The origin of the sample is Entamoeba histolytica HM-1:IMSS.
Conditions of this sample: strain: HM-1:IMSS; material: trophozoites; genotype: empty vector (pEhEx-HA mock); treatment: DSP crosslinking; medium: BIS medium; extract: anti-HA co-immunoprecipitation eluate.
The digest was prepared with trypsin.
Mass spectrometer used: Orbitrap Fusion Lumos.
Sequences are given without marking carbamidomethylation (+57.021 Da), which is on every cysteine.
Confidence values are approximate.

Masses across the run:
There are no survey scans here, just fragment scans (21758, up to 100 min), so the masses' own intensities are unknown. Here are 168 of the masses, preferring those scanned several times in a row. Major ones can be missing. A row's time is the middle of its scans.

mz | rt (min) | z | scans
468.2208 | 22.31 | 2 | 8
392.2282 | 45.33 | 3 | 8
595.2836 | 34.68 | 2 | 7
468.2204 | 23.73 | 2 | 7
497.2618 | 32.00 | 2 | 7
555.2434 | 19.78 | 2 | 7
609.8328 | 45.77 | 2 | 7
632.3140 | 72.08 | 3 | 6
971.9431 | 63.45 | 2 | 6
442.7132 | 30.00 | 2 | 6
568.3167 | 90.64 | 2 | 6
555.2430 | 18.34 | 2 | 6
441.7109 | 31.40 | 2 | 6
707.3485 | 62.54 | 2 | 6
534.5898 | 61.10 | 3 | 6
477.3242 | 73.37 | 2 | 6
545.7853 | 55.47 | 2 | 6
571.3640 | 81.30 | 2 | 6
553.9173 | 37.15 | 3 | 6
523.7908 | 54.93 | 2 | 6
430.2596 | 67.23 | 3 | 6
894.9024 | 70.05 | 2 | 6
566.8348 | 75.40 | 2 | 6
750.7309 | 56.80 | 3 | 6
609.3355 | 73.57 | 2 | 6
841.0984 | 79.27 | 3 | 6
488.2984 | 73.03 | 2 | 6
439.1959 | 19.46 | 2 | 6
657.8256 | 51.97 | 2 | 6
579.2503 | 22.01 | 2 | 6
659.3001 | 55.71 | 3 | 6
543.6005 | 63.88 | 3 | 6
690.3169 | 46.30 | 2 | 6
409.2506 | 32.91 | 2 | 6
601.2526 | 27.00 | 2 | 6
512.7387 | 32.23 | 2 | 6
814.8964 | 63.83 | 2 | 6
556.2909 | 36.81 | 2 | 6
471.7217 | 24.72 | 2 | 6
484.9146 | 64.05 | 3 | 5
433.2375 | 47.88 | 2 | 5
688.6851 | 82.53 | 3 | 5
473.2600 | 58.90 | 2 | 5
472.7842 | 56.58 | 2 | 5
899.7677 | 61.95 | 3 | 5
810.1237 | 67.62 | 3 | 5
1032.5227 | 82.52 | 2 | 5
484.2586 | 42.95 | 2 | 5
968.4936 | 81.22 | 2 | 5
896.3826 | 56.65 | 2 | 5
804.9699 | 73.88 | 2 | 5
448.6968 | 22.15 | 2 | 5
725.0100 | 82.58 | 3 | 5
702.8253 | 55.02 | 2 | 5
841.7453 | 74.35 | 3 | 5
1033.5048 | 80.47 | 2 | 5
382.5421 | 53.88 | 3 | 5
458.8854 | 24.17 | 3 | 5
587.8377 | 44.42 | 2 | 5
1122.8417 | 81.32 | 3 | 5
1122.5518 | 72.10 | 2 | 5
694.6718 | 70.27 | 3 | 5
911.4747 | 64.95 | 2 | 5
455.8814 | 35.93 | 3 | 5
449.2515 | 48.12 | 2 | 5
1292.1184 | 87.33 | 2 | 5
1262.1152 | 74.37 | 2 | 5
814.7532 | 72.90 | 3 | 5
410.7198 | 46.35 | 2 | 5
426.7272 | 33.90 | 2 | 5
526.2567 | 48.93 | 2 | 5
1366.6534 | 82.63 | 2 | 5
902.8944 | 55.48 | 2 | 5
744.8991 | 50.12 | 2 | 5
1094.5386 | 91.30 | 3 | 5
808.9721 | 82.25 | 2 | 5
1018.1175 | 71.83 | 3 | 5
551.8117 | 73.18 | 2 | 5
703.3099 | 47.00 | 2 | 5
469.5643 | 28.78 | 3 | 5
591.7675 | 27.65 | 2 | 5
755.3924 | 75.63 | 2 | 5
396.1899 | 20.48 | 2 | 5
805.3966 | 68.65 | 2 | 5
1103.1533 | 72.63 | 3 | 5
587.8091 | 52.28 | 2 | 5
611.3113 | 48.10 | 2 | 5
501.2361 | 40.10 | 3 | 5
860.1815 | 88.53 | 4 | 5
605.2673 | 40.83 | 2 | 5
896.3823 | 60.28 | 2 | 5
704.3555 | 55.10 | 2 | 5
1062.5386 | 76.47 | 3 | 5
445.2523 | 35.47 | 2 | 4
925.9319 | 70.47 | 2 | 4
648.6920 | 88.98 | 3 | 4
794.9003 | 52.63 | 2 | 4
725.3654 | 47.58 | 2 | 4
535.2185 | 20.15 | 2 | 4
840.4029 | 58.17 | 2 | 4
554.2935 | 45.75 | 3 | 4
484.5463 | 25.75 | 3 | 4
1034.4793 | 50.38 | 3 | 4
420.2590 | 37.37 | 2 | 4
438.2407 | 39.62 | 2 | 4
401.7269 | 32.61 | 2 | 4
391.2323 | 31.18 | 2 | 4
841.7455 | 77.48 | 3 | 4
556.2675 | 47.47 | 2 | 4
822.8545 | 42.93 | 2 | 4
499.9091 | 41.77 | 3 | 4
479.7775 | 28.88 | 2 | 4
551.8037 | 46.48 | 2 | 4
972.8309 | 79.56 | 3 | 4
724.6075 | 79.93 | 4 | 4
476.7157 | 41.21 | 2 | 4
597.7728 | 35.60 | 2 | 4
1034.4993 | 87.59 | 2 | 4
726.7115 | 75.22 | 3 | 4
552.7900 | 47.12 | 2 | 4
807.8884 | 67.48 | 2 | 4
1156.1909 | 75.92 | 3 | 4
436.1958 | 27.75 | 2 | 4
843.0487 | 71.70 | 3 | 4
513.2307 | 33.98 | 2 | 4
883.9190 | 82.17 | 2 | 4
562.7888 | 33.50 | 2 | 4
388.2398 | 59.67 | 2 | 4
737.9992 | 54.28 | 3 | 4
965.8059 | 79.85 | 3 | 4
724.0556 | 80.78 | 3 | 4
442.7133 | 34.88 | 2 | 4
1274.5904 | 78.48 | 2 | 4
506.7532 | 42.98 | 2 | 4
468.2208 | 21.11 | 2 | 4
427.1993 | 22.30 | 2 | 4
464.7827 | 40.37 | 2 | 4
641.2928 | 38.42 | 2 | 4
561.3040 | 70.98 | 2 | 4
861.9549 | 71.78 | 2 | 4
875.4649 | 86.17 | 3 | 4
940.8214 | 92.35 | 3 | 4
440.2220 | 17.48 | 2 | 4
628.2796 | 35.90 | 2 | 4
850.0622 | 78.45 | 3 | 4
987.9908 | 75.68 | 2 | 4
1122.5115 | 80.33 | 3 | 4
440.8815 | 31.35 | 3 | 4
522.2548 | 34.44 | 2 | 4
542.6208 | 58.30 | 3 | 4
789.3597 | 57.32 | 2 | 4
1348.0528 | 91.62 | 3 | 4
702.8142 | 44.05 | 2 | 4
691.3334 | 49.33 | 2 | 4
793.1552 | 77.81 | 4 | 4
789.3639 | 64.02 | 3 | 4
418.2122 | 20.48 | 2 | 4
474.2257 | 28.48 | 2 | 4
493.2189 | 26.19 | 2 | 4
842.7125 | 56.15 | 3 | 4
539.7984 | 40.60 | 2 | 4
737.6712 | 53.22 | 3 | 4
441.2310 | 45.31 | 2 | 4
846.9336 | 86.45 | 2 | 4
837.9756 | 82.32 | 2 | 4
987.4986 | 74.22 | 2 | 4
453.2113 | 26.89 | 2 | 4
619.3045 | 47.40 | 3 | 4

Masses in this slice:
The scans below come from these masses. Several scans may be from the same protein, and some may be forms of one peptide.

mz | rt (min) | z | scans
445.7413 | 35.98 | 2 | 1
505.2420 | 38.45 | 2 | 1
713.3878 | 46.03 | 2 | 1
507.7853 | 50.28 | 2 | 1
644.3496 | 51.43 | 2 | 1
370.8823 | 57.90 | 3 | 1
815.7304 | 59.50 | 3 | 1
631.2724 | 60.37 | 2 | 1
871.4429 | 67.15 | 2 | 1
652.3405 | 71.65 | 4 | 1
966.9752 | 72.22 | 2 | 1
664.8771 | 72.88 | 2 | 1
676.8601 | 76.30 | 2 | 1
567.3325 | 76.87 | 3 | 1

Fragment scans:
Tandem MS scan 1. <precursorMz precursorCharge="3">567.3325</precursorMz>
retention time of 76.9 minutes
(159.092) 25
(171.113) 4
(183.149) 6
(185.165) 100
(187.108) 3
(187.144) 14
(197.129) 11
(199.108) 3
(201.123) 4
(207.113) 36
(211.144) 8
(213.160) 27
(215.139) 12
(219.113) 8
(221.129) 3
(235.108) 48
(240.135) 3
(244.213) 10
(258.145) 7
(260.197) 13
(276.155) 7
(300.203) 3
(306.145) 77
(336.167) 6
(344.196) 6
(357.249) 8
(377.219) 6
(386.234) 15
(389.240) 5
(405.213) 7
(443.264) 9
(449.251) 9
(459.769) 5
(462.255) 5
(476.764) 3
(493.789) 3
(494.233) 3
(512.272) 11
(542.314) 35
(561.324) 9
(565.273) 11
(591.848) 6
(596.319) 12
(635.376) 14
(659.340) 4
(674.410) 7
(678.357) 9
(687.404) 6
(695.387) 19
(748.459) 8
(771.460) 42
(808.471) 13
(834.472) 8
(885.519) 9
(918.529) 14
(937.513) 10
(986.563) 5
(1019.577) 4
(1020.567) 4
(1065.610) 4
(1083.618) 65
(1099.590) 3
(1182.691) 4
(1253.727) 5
Peak labels:
* 276.16 = y2 +EK
* 389.24 = y3 +I
* 635.38 = y5 +FV
* 748.46 = y6 +I
* 885.52 = y7 +H
* 443.26 = y7^2
* 986.56 = y8 +T
* 493.79 = y8^2
* 1083.62 = y9 +P
* 542.31 = y9^2
* 1182.69 = y10 +V
* 591.85 = y10^2
* 1253.73 = y11 +A
* 213.16 = b2 +LV
* 476.76 = b9^2
* 1065.61 = b10 +I
* 258.15 = y2-18
* 185.17 = a2
* 561.32 = prec-18^3
* 306.15 = SFA internal
* 336.17 = PTH internal
* 405.21 = VSFA internal
* 449.25 = PTHI internal
* 596.32 = PTHIF internal
* 695.39 = PTHIFV internal
Top hit: LVSFAVPTHIFVIEK, secure, 99%
Protein: Acyl-CoA synthetase, putative (EHI_010560, C4LYU3)
Further peaks fit a co-eluting peptide: LTFPLVSDIK [z=2] - b2 215.14, y2 260.20, y4 462.26, y6 674.41, y7 771.46, y8 918.53, y9 1019.58

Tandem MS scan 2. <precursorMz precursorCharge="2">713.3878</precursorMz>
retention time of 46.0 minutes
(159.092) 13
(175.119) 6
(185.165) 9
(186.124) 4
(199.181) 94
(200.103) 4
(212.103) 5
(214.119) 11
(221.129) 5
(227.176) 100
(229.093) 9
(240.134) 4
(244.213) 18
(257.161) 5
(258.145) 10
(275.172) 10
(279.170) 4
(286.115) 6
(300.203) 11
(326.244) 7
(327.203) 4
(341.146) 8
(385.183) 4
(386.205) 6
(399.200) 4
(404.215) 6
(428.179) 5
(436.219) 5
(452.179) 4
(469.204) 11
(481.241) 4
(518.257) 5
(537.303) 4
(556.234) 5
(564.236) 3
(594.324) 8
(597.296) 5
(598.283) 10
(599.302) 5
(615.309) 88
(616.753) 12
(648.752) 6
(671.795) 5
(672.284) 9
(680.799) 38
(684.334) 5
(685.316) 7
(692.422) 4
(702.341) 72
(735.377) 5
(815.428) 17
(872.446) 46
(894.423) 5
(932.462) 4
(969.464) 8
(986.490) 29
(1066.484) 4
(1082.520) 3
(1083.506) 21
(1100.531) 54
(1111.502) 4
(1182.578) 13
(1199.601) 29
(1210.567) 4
Peak labels:
* 275.17 = y2 +QK
* 404.22 = y3 +E
* 518.26 = y4 +N
* 615.31 = y5 +P
* 702.34 = y6 +S
* 815.43 = y7 +L
* 872.45 = y8 +G
* 986.49 = y9 +N
* 1100.53 = y10 +N
* 1199.60 = y11 +V
* 227.18 = b2 +LL
* 326.24 = b3 +V
* 257.16 = y2-18
* 258.15 = y2-17
* 386.21 = y3-18
* 597.30 = y5-18
* 598.28 = y5-17
* 684.33 = y6-18
* 685.32 = y6-17
* 969.46 = y9-17
* 1082.52 = y10-18
* 1083.51 = y10-17
* 1182.58 = y11-17
* 537.30 = b5-17
* 594.32 = b6-17
* 199.18 = a2
* 186.12 = VN-28 internal
* 212.10 = PN internal
* 214.12 = VN internal
* 229.09 = NN internal
* 286.12 = NNG internal
* 327.20 = LVN internal
* 341.15 = PNE internal
* 385.18 = VNNG internal
* 399.20 = NNGL internal
* 428.18 = SPNE internal
* 469.20 = PNEQ internal
Top hit: LLVNNGLSPNEQK, secure, 99%
Protein: Acyl-CoA synthetase, putative (EHI_010560, C4LYU3)

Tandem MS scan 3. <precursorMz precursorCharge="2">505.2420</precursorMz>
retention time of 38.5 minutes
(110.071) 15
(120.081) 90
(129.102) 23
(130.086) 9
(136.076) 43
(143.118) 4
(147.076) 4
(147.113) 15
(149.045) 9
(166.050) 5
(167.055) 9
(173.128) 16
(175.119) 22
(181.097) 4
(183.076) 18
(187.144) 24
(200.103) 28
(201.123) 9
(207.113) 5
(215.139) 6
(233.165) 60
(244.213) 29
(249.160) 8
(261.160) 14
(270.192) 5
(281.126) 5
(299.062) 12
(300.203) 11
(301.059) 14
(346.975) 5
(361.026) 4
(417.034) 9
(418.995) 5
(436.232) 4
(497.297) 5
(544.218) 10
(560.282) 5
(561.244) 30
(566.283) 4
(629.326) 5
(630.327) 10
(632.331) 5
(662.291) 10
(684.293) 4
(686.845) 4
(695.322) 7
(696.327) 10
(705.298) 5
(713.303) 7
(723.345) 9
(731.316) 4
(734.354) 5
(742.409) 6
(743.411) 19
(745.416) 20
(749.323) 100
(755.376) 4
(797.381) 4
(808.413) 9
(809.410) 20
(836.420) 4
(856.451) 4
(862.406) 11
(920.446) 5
Peak labels:
* 175.12 = y1 +R
* 561.24 = y4 +PCE
* 281.13 = y4^2
* 662.29 = y5 +T
* 749.32 = y6 +S
* 862.41 = y7 +L
* 261.16 = b2 +FL
* 544.22 = y4-17
* 731.32 = y6-18
* 233.17 = a2
* 173.13 = LS-28 internal
* 201.12 = LS internal
* 120.08 = Imm-F
Top hit: FLSTPCER, secure, 99%
Protein: Acyl-CoA synthetase, putative (EHI_010560, C4LYU3)

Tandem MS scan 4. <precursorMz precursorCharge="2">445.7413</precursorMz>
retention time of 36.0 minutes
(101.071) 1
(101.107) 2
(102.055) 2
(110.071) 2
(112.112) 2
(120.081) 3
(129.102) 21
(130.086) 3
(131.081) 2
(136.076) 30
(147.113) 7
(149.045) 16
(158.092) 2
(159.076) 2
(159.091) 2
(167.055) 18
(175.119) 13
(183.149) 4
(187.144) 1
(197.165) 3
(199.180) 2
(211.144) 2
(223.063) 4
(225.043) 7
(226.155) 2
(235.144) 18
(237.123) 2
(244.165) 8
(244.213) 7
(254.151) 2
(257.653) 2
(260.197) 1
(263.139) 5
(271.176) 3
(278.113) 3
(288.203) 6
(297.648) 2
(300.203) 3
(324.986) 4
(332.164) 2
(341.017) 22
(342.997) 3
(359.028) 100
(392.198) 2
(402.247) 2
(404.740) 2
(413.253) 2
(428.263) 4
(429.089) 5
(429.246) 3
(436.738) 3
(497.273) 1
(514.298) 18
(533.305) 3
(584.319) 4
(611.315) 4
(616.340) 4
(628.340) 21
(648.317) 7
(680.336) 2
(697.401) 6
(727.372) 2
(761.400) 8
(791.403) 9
Peak labels:
* 175.12 = y1 +R
* 288.20 = y2 +L
* 514.30 = y4 +PE
* 257.65 = y4^2
* 628.34 = y5 +N
* 791.40 = y6 +Y
* 263.14 = b2 +VY
* 158.09 = y1-17
* 271.18 = y2-17
* 497.27 = y4-17
* 611.32 = y5-17
* 235.14 = a2
* 436.74 = prec-18^2
* 102.06 = Imm-E
* 136.08 = Imm-Y
Top hit: VYNPELR, secure, 99%
Protein: Acyl-CoA synthetase, putative (EHI_010560, C4LYU3)

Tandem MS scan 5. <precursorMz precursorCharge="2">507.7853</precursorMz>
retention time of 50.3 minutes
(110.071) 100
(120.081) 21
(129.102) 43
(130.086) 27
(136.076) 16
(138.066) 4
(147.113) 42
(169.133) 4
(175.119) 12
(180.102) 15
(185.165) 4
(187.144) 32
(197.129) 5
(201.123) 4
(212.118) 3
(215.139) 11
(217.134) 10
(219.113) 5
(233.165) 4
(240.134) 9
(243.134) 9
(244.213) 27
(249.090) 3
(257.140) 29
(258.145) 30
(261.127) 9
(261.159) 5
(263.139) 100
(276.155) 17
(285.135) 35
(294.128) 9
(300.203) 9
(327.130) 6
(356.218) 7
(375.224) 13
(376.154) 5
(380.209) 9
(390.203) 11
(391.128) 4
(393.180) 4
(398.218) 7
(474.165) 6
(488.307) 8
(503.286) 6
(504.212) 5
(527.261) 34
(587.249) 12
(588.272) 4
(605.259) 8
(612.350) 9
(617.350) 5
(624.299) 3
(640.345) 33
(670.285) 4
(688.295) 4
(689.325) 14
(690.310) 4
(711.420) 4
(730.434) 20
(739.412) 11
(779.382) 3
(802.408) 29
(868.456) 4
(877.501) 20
Peak labels:
* 147.11 = y1 +K
* 276.16 = y2 +E
* 375.22 = y3 +V
* 488.31 = y4 +I
* 617.35 = y5 +E
* 730.43 = y6 +L
* 877.50 = y7 +F
* 285.14 = b2 +HF
* 398.22 = b3 +L
* 527.26 = b4 +E
* 640.35 = b5 +I
* 739.41 = b6 +V
* 868.46 = b7 +E
* 129.10 = y1-18
* 130.09 = y1-17
* 258.15 = y2-18
* 380.21 = b3-18
* 257.14 = a2
* 612.35 = a5
* 711.42 = a6
* 215.14 = LE-28 internal
* 233.17 = FL-28 internal
* 243.13 = LE internal
* 261.16 = FL internal
* 356.22 = LEI internal
* 390.20 = FLE internal
* 503.29 = FLEI internal
* 110.07 = Imm-H
* 120.08 = Imm-F
Top hit: HFLEIVEK, secure, 99%
Protein: Acyl-CoA synthetase, putative (EHI_010560, C4LYU3)

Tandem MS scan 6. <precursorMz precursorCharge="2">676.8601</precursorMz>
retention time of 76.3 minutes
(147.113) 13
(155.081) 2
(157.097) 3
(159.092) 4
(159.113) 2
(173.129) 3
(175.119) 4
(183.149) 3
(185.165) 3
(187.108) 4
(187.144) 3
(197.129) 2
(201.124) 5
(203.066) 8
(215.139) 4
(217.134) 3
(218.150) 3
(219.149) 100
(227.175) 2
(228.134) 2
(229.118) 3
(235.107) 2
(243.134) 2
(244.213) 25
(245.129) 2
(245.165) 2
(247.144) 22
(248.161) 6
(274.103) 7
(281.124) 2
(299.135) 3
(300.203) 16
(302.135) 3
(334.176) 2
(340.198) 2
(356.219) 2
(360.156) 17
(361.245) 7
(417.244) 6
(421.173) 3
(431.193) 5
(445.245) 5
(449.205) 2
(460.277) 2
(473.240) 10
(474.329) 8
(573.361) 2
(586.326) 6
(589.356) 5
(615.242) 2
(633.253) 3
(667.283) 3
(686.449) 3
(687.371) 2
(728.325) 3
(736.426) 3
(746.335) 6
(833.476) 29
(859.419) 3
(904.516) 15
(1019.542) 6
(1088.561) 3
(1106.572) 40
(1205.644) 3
Peak labels:
* 147.11 = y1 +K
* 248.16 = y2 +T
* 361.25 = y3 +L
* 474.33 = y4 +L
* 589.36 = y5 +D
* 736.43 = y6 +F
* 833.48 = y7 +P
* 417.24 = y7^2
* 904.52 = y8 +A
* 1019.54 = y9 +D
* 1106.57 = y10 +S
* 1205.64 = y11 +V
* 247.14 = b2 +FV
* 334.18 = b3 +S
* 449.21 = b4 +D
* 1088.56 = y10-18
* 431.19 = b4-18
* 219.15 = a2
* 159.11 = VS-28 internal
* 187.11 = VS internal
* 187.14 = LT-28 internal
* 197.13 = LT-18 internal
* 201.12 = DL-28 internal
* 203.07 = SD internal
* 215.14 = LT internal
* 217.13 = PF-28 internal
* 227.18 = LL internal
* 229.12 = DL internal
* 245.13 = PF internal
* 274.10 = SDA internal
* 302.14 = VSD internal
* 360.16 = PFD internal
* 473.24 = PFDL internal
* 586.33 = PFDLL internal
* 687.37 = PFDLLT internal
Top hit: FVSDAPFDLLTK, secure, 99%
Protein: Acyl-CoA synthetase, putative (EHI_010560, C4LYU3)

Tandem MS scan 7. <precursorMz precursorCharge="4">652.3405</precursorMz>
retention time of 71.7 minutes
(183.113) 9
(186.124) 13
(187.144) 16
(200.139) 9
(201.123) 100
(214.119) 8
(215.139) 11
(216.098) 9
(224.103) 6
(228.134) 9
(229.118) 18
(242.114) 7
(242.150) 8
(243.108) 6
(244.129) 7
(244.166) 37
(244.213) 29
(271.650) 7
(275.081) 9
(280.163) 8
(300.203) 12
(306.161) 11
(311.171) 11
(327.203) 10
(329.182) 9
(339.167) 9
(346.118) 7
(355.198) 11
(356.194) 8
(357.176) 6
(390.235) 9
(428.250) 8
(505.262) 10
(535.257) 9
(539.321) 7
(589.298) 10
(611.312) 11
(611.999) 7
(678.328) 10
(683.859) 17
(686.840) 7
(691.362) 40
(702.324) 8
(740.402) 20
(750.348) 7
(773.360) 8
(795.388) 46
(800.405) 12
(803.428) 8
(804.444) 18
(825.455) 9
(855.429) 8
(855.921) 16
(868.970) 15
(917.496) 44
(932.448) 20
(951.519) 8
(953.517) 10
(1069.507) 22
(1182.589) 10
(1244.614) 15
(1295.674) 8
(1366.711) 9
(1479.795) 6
Peak labels:
* 795.39 = y7
* 932.45 = y8 +H
* 1069.51 = y9 +H
* 535.26 = y9^2
* 357.18 = y9^3
* 1182.59 = y10 +I
* 1295.67 = y11 +L
* 1366.71 = y12 +A
* 683.86 = y12^2
* 1479.80 = y13 +L
* 740.40 = y13^2
* 825.46 = y15^2 +GI
* 868.97 = y16^2 +S
* 917.50 = y17^2 +P
* 612.00 = y17^3
* 215.14 = b2 +IT
* 329.18 = b3 +N
* 428.25 = b4 +V
* 702.32 = b6 +NC
* 773.36 = b7 +A
* 311.17 = b3-18
* 187.14 = a2
* 224.10 = PSG-18 internal
* 242.11 = PSG internal
* 346.12 = NCA internal
* 355.20 = PSGI internal
* 539.32 = PSGILA internal
Top hit: ITNVNCAPSGILALIHHPSFSTEK, secure, 99%
Protein: Acyl-CoA synthetase, putative (EHI_010560, C4LYU3)

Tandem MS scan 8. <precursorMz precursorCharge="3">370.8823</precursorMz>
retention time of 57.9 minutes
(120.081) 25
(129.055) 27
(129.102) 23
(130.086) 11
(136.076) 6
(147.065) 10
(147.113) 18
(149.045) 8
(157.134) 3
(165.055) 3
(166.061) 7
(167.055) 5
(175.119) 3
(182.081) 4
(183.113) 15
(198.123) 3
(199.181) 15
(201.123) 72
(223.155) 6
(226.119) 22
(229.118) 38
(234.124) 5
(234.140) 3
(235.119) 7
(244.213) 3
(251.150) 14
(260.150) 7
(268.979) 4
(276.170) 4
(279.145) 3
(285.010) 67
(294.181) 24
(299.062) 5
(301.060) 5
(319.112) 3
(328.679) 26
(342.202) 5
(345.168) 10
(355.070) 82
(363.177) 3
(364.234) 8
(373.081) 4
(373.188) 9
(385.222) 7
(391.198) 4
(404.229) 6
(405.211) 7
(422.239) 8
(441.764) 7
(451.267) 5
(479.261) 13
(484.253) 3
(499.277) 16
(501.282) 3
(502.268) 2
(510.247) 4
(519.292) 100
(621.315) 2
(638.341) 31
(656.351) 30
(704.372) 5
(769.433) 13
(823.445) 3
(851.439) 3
Peak labels:
* 147.11 = y1 +K
* 294.18 = y2 +F
* 422.24 = y3 +Q
* 519.29 = y4 +P
* 260.15 = y4^2
* 656.35 = y5 +H
* 328.68 = y5^2
* 769.43 = y6 +I
* 385.22 = y6^2
* 441.76 = y7^2 +L
* 499.28 = y8^2 +D
* 229.12 = b2 +LD
* 342.20 = b3 +L
* 129.10 = y1-18
* 130.09 = y1-17
* 276.17 = y2-18
* 404.23 = y3-18
* 405.21 = y3-17
* 501.28 = y4-18
* 502.27 = y4-17
* 201.12 = a2
* 198.12 = PQ-28 internal
* 223.16 = IH-28 internal
* 226.12 = PQ internal
* 235.12 = HP internal
* 251.15 = IH internal
* 363.18 = HPQ internal
* 364.23 = LIH internal
* 373.19 = PQF internal
* 479.26 = DLIH internal
* 510.25 = HPQF internal
* 120.08 = Imm-F
Top hit: LDLIHPQFK, secure, 99%
Protein: Acyl-CoA synthetase, putative (EHI_010560, C4LYU3)

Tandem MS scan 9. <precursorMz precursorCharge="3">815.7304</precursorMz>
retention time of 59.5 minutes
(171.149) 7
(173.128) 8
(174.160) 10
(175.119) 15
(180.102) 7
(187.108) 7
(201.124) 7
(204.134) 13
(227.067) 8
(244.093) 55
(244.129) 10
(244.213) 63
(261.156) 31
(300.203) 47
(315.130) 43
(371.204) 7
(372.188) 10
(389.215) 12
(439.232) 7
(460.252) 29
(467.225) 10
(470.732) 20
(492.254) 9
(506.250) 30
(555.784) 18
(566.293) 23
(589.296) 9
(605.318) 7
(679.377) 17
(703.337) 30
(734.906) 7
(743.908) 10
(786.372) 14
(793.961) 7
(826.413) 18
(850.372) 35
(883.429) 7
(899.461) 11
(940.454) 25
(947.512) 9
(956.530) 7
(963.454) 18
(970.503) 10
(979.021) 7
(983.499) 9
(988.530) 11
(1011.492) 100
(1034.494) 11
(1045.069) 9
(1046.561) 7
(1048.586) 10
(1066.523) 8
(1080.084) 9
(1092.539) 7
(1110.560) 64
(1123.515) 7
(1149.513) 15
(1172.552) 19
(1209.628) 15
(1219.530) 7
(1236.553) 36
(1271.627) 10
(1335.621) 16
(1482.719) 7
Peak labels:
* 261.16 = y2 +NK
* 389.22 = y3 +Q
* 460.25 = y4 +A
* 589.30 = y5 +E
* 703.34 = y6 +N
* 850.37 = y7 +M[Oxidation]
* 963.45 = y8 +L
* 1034.49 = y9 +A
* 1149.51 = y10 +D
* 1236.55 = y11 +S
* 1335.62 = y12 +V
* 201.12 = b2 +TV
* 467.23 = b4 +EH
* 566.29 = b5 +V
* 679.38 = b6 +I
* 826.41 = b7 +M[Oxidation]
* 883.43 = b8 +G
* 940.45 = b9 +G
* 470.73 = b9^2
* 1011.49 = b10 +A
* 506.25 = b10^2
* 1110.56 = b11 +V
* 555.78 = b11^2
* 1209.63 = b12 +V
* 605.32 = b12^2
* 1482.72 = b15 +SDA
* 244.13 = y2-17
* 371.20 = y3-18
* 372.19 = y3-17
* 786.37 = y7-64
* 899.46 = y8-64
* 1172.55 = y11-64
* 1219.53 = y11-17
* 1271.63 = y12-64
* 1046.56 = b11-64
* 173.13 = a2
* 439.23 = a4
* 983.50 = a10
* 187.11 = VS internal
* 244.09 = NE internal
* 315.13 = NEA internal
Top hit: TVEHVIM[Oxidation]GGAVVSDALM[Oxidation]NEAQNK, secure, 99%
Protein: Acyl-CoA synthetase, putative (EHI_010560, C4LYU3)

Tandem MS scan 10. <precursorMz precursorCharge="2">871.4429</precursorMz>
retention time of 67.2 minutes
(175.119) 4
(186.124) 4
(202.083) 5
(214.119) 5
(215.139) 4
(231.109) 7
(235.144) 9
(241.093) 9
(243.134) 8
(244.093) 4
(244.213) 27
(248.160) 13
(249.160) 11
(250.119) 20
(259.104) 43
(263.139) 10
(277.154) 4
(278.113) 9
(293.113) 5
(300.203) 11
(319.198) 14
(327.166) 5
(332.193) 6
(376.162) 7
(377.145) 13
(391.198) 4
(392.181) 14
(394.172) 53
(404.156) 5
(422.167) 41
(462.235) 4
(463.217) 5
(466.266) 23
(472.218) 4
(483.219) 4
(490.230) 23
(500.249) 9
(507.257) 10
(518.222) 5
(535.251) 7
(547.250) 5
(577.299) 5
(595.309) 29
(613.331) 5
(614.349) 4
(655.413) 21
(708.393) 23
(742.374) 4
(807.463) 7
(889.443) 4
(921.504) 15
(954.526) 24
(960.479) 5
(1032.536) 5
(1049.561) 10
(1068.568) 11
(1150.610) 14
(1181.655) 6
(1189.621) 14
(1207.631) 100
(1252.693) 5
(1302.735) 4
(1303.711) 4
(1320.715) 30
Peak labels:
* 248.16 = y2 +TK
* 319.20 = y3 +A
* 466.27 = y4 +F
* 595.31 = y5 +E
* 708.39 = y6 +I
* 807.46 = y7 +V
* 921.50 = y8 +N
* 1049.56 = y9 +Q
* 1150.61 = y10 +T
* 1207.63 = y11 +G
* 1320.72 = y12 +I
* 259.10 = b3 +GSN
* 422.17 = b4 +Y
* 535.25 = b5 +I
* 577.30 = y5-18
* 1032.54 = y9-17
* 1189.62 = y11-18
* 241.09 = b3-18
* 404.16 = b4-18
* 518.22 = b5-17
* 231.11 = a3
* 394.17 = a4
* 507.26 = a5
* 186.12 = NV-28 internal
* 202.08 = SN internal
* 214.12 = NV internal
* 215.14 = IE-28 internal
* 243.13 = IE internal
* 249.16 = YI-28 internal
* 250.12 = NY-28 internal
* 277.15 = YI internal
* 278.11 = NY internal
* 391.20 = NYI internal
Top hit: GSNYIGTQNVIEFATK, secure, 99%
Protein: Acyl-CoA synthetase, putative (EHI_010560, C4LYU3)

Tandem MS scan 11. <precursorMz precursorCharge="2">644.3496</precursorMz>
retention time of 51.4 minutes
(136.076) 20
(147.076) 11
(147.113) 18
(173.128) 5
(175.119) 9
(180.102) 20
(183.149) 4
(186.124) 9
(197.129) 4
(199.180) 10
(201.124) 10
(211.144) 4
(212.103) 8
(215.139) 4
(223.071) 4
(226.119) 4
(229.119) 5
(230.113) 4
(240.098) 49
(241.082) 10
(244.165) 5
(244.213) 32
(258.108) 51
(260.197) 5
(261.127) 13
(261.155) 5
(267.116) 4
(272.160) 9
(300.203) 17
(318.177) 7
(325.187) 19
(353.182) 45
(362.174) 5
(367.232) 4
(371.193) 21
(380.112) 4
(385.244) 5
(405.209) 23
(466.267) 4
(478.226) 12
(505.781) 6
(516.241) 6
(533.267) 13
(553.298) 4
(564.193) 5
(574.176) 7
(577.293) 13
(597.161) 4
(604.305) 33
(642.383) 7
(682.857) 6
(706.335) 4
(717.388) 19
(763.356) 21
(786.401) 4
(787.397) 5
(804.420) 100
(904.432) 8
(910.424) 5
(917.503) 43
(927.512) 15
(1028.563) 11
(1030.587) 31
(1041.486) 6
Peak labels:
* 147.11 = y1 +K
* 261.16 = y2 +N
* 318.18 = y3 +G
* 405.21 = y4 +S
* 533.27 = y5 +Q
* 604.31 = y6 +A
* 717.39 = y7 +L
* 804.42 = y8 +S
* 917.50 = y9 +I
* 1030.59 = y10 +L
* 258.11 = b2 +EQ
* 371.19 = b3 +L
* 516.24 = y5-17
* 787.40 = y8-17
* 240.10 = b2-18
* 241.08 = b2-17
* 353.18 = b3-18
* 466.27 = b4-18
* 553.30 = b5-18
* 230.11 = a2
* 173.13 = IS-28 internal
* 201.12 = IS internal
* 272.16 = SLA internal
* 385.24 = ISLA internal
Top hit: EQLISLAQSGNK, secure, 99%
Protein: Acyl-CoA synthetase, putative (EHI_010560, C4LYU3)

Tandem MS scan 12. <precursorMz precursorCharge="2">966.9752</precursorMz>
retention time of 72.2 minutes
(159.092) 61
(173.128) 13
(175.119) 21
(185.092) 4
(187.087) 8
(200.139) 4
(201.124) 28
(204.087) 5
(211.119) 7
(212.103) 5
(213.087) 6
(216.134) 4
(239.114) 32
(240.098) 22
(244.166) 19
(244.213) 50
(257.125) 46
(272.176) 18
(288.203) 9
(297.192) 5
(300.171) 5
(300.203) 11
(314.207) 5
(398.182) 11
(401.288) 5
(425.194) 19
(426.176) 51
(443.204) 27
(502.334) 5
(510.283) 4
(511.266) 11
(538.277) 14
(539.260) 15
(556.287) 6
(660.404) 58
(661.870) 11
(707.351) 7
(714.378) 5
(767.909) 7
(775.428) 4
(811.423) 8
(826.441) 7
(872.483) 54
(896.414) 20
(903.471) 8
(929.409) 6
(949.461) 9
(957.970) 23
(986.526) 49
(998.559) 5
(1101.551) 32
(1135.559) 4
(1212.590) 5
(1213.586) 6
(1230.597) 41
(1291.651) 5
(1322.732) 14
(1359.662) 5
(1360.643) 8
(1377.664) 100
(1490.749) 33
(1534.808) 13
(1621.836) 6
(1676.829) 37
Peak labels:
* 175.12 = y1 +R
* 288.20 = y2 +I
* 401.29 = y3 +I
* 502.33 = y4 +T
* 660.40 = y6 +GT
* 775.43 = y7 +D
* 872.48 = y8 +P
* 986.53 = y9 +N
* 1101.55 = y10 +D
* 1230.60 = y11 +E
* 1377.66 = y12 +F
* 1490.75 = y13 +I
* 1676.83 = y14 +W
* 257.13 = b2 +QQ
* 443.20 = b3 +W
* 556.29 = b4 +I
* 1212.59 = y11-18
* 1359.66 = y12-18
* 1360.64 = y12-17
* 239.11 = b2-18
* 240.10 = b2-17
* 425.19 = b3-18
* 426.18 = b3-17
* 538.28 = b4-18
* 539.26 = b4-17
* 929.41 = b7-18
* 957.97 = prec-18^2
* 185.09 = PD-28 internal
* 212.10 = NP internal
* 213.09 = PD internal
* 272.18 = WI-28 internal
* 300.17 = WI internal
* 159.09 = Imm-W
* 1213.59 = y11-18 13C
Top hit: QQWIFEDNPDGTTIIR, secure, 99%
Protein: Ricin B lectin domain-containing protein (EHI_167480, C4MAY3)

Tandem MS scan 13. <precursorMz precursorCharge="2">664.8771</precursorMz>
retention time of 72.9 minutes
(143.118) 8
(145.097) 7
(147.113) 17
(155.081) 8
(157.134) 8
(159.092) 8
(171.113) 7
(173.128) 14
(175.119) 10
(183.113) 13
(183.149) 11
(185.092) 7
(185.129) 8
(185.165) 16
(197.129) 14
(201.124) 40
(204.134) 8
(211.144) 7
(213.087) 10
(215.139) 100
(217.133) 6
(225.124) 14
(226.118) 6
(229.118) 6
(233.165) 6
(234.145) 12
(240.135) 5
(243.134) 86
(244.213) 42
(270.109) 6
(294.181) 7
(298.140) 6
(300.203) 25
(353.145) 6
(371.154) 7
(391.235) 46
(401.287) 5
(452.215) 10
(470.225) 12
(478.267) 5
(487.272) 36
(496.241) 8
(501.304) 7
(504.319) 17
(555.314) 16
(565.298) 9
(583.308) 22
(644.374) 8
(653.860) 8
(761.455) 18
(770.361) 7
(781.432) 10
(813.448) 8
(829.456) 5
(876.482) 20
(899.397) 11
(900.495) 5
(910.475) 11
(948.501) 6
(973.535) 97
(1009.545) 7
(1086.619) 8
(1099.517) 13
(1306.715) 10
Peak labels:
* 147.11 = y1 +K
* 294.18 = y2 +F
* 391.24 = y3 +P
* 504.32 = y4 +L
* 761.46 = y7 +GTV
* 876.48 = y8 +D
* 973.54 = y9 +P
* 487.27 = y9^2
* 1086.62 = y10 +I
* 243.13 = b2 +EI
* 478.27 = y9-18^2
* 225.12 = b2-18
* 215.14 = a2
* 173.13 = TV-28 internal
* 183.11 = TV-18 internal
* 183.15 = IP-28 internal
* 185.09 = PD-28 internal
* 201.12 = TV internal
* 211.14 = IP internal
* 213.09 = PD internal
* 270.11 = PDG internal
* 371.15 = PDGT internal
* 470.23 = PDGTV internal
* 583.31 = PDGTVL internal
Top hit: EIIPDGTVLPFK, secure, 99%
Protein: Acyl-CoA synthetase, putative (EHI_010560, C4LYU3)
Further peaks fit a co-eluting peptide: ATANAIGHIYQVDPSLVEHAGDILR [z=4] - y1 175.12, y3 401.29, y6 644.37, y7 781.43, y8 910.48, y9 1009.55, y12 1306.72

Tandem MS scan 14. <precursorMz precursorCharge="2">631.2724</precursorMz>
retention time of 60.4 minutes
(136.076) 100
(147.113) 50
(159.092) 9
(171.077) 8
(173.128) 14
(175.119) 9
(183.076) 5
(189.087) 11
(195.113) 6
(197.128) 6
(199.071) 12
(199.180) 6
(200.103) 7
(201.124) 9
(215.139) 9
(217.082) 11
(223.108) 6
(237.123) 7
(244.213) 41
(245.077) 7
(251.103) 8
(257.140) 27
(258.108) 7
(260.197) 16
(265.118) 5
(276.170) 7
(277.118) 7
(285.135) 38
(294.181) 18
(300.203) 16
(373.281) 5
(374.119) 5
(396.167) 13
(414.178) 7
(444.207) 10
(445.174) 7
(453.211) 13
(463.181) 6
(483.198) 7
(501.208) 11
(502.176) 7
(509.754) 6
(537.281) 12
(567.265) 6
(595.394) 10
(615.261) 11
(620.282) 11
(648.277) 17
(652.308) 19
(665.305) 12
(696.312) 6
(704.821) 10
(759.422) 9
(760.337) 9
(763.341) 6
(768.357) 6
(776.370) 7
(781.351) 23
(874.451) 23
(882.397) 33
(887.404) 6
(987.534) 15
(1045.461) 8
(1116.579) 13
Peak labels:
* 147.11 = y1 +K
* 294.18 = y2 +F
* 537.28 = y4 +GW
* 652.31 = y5 +D
* 781.35 = y6 +E
* 882.40 = y7 +T
* 1045.46 = y8 +Y
* 217.08 = b2 +ES
* 276.17 = y2-18
* 763.34 = y6-18
* 199.07 = b2-18
* 463.18 = b4-18
* 189.09 = a2
* 136.08 = Imm-Y
* 159.09 = Imm-W
Top hit: ESYTEDGWFK, secure, 99%
Protein: Acyl-CoA synthetase, putative (EHI_010560, C4LYU3)
Further peaks fit a co-eluting peptide: HFESFKELDEEQLIK [z=3] - y2 260.20, b2 285.14, y3 373.28, b3 414.18, b4 501.21, b5 648.28, y6 759.42, b6 776.37, y7 874.45, y8 987.53, y9 1116.58

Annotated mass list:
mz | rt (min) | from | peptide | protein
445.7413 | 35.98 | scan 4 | VYNPELR | Acyl-CoA synthetase, putative (C4LYU3)
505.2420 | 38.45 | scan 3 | FLSTPCER | Acyl-CoA synthetase, putative (C4LYU3)
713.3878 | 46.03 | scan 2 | LLVNNGLSPNEQK | Acyl-CoA synthetase, putative (C4LYU3)
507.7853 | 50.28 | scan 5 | HFLEIVEK | Acyl-CoA synthetase, putative (C4LYU3)
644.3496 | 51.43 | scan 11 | EQLISLAQSGNK | Acyl-CoA synthetase, putative (C4LYU3)
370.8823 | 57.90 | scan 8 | LDLIHPQFK | Acyl-CoA synthetase, putative (C4LYU3)
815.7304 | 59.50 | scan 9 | TVEHVIM[Oxidation]GGAVVSDALM[Oxidation]NEAQNK | Acyl-CoA synthetase, putative (C4LYU3)
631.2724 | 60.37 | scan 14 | ESYTEDGWFK | Acyl-CoA synthetase, putative (C4LYU3)
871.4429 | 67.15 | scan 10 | GSNYIGTQNVIEFATK | Acyl-CoA synthetase, putative (C4LYU3)
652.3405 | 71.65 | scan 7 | ITNVNCAPSGILALIHHPSFSTEK | Acyl-CoA synthetase, putative (C4LYU3)
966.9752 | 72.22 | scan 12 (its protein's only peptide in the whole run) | QQWIFEDNPDGTTIIR | Ricin B lectin domain-containing protein (C4MAY3) (rests on one peptide)
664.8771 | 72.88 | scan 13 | EIIPDGTVLPFK | Acyl-CoA synthetase, putative (C4LYU3)
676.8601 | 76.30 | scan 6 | FVSDAPFDLLTK | Acyl-CoA synthetase, putative (C4LYU3)
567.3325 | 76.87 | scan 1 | LVSFAVPTHIFVIEK | Acyl-CoA synthetase, putative (C4LYU3)

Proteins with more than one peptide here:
- Scans 1, 2, 3, 4, 5, 6, 7, 8, 9, 10, 11, 13 and 14: 13 peptides of Acyl-CoA synthetase, putative (EHI_010560, C4LYU3). These scans cover residues 24-31, 164-171, 274-297, 300-322, 396-405, 490-504, 513-519, 590-601, 617-625, 752-767, 788-799, 853-865 and 924-935 of its 1000 residues.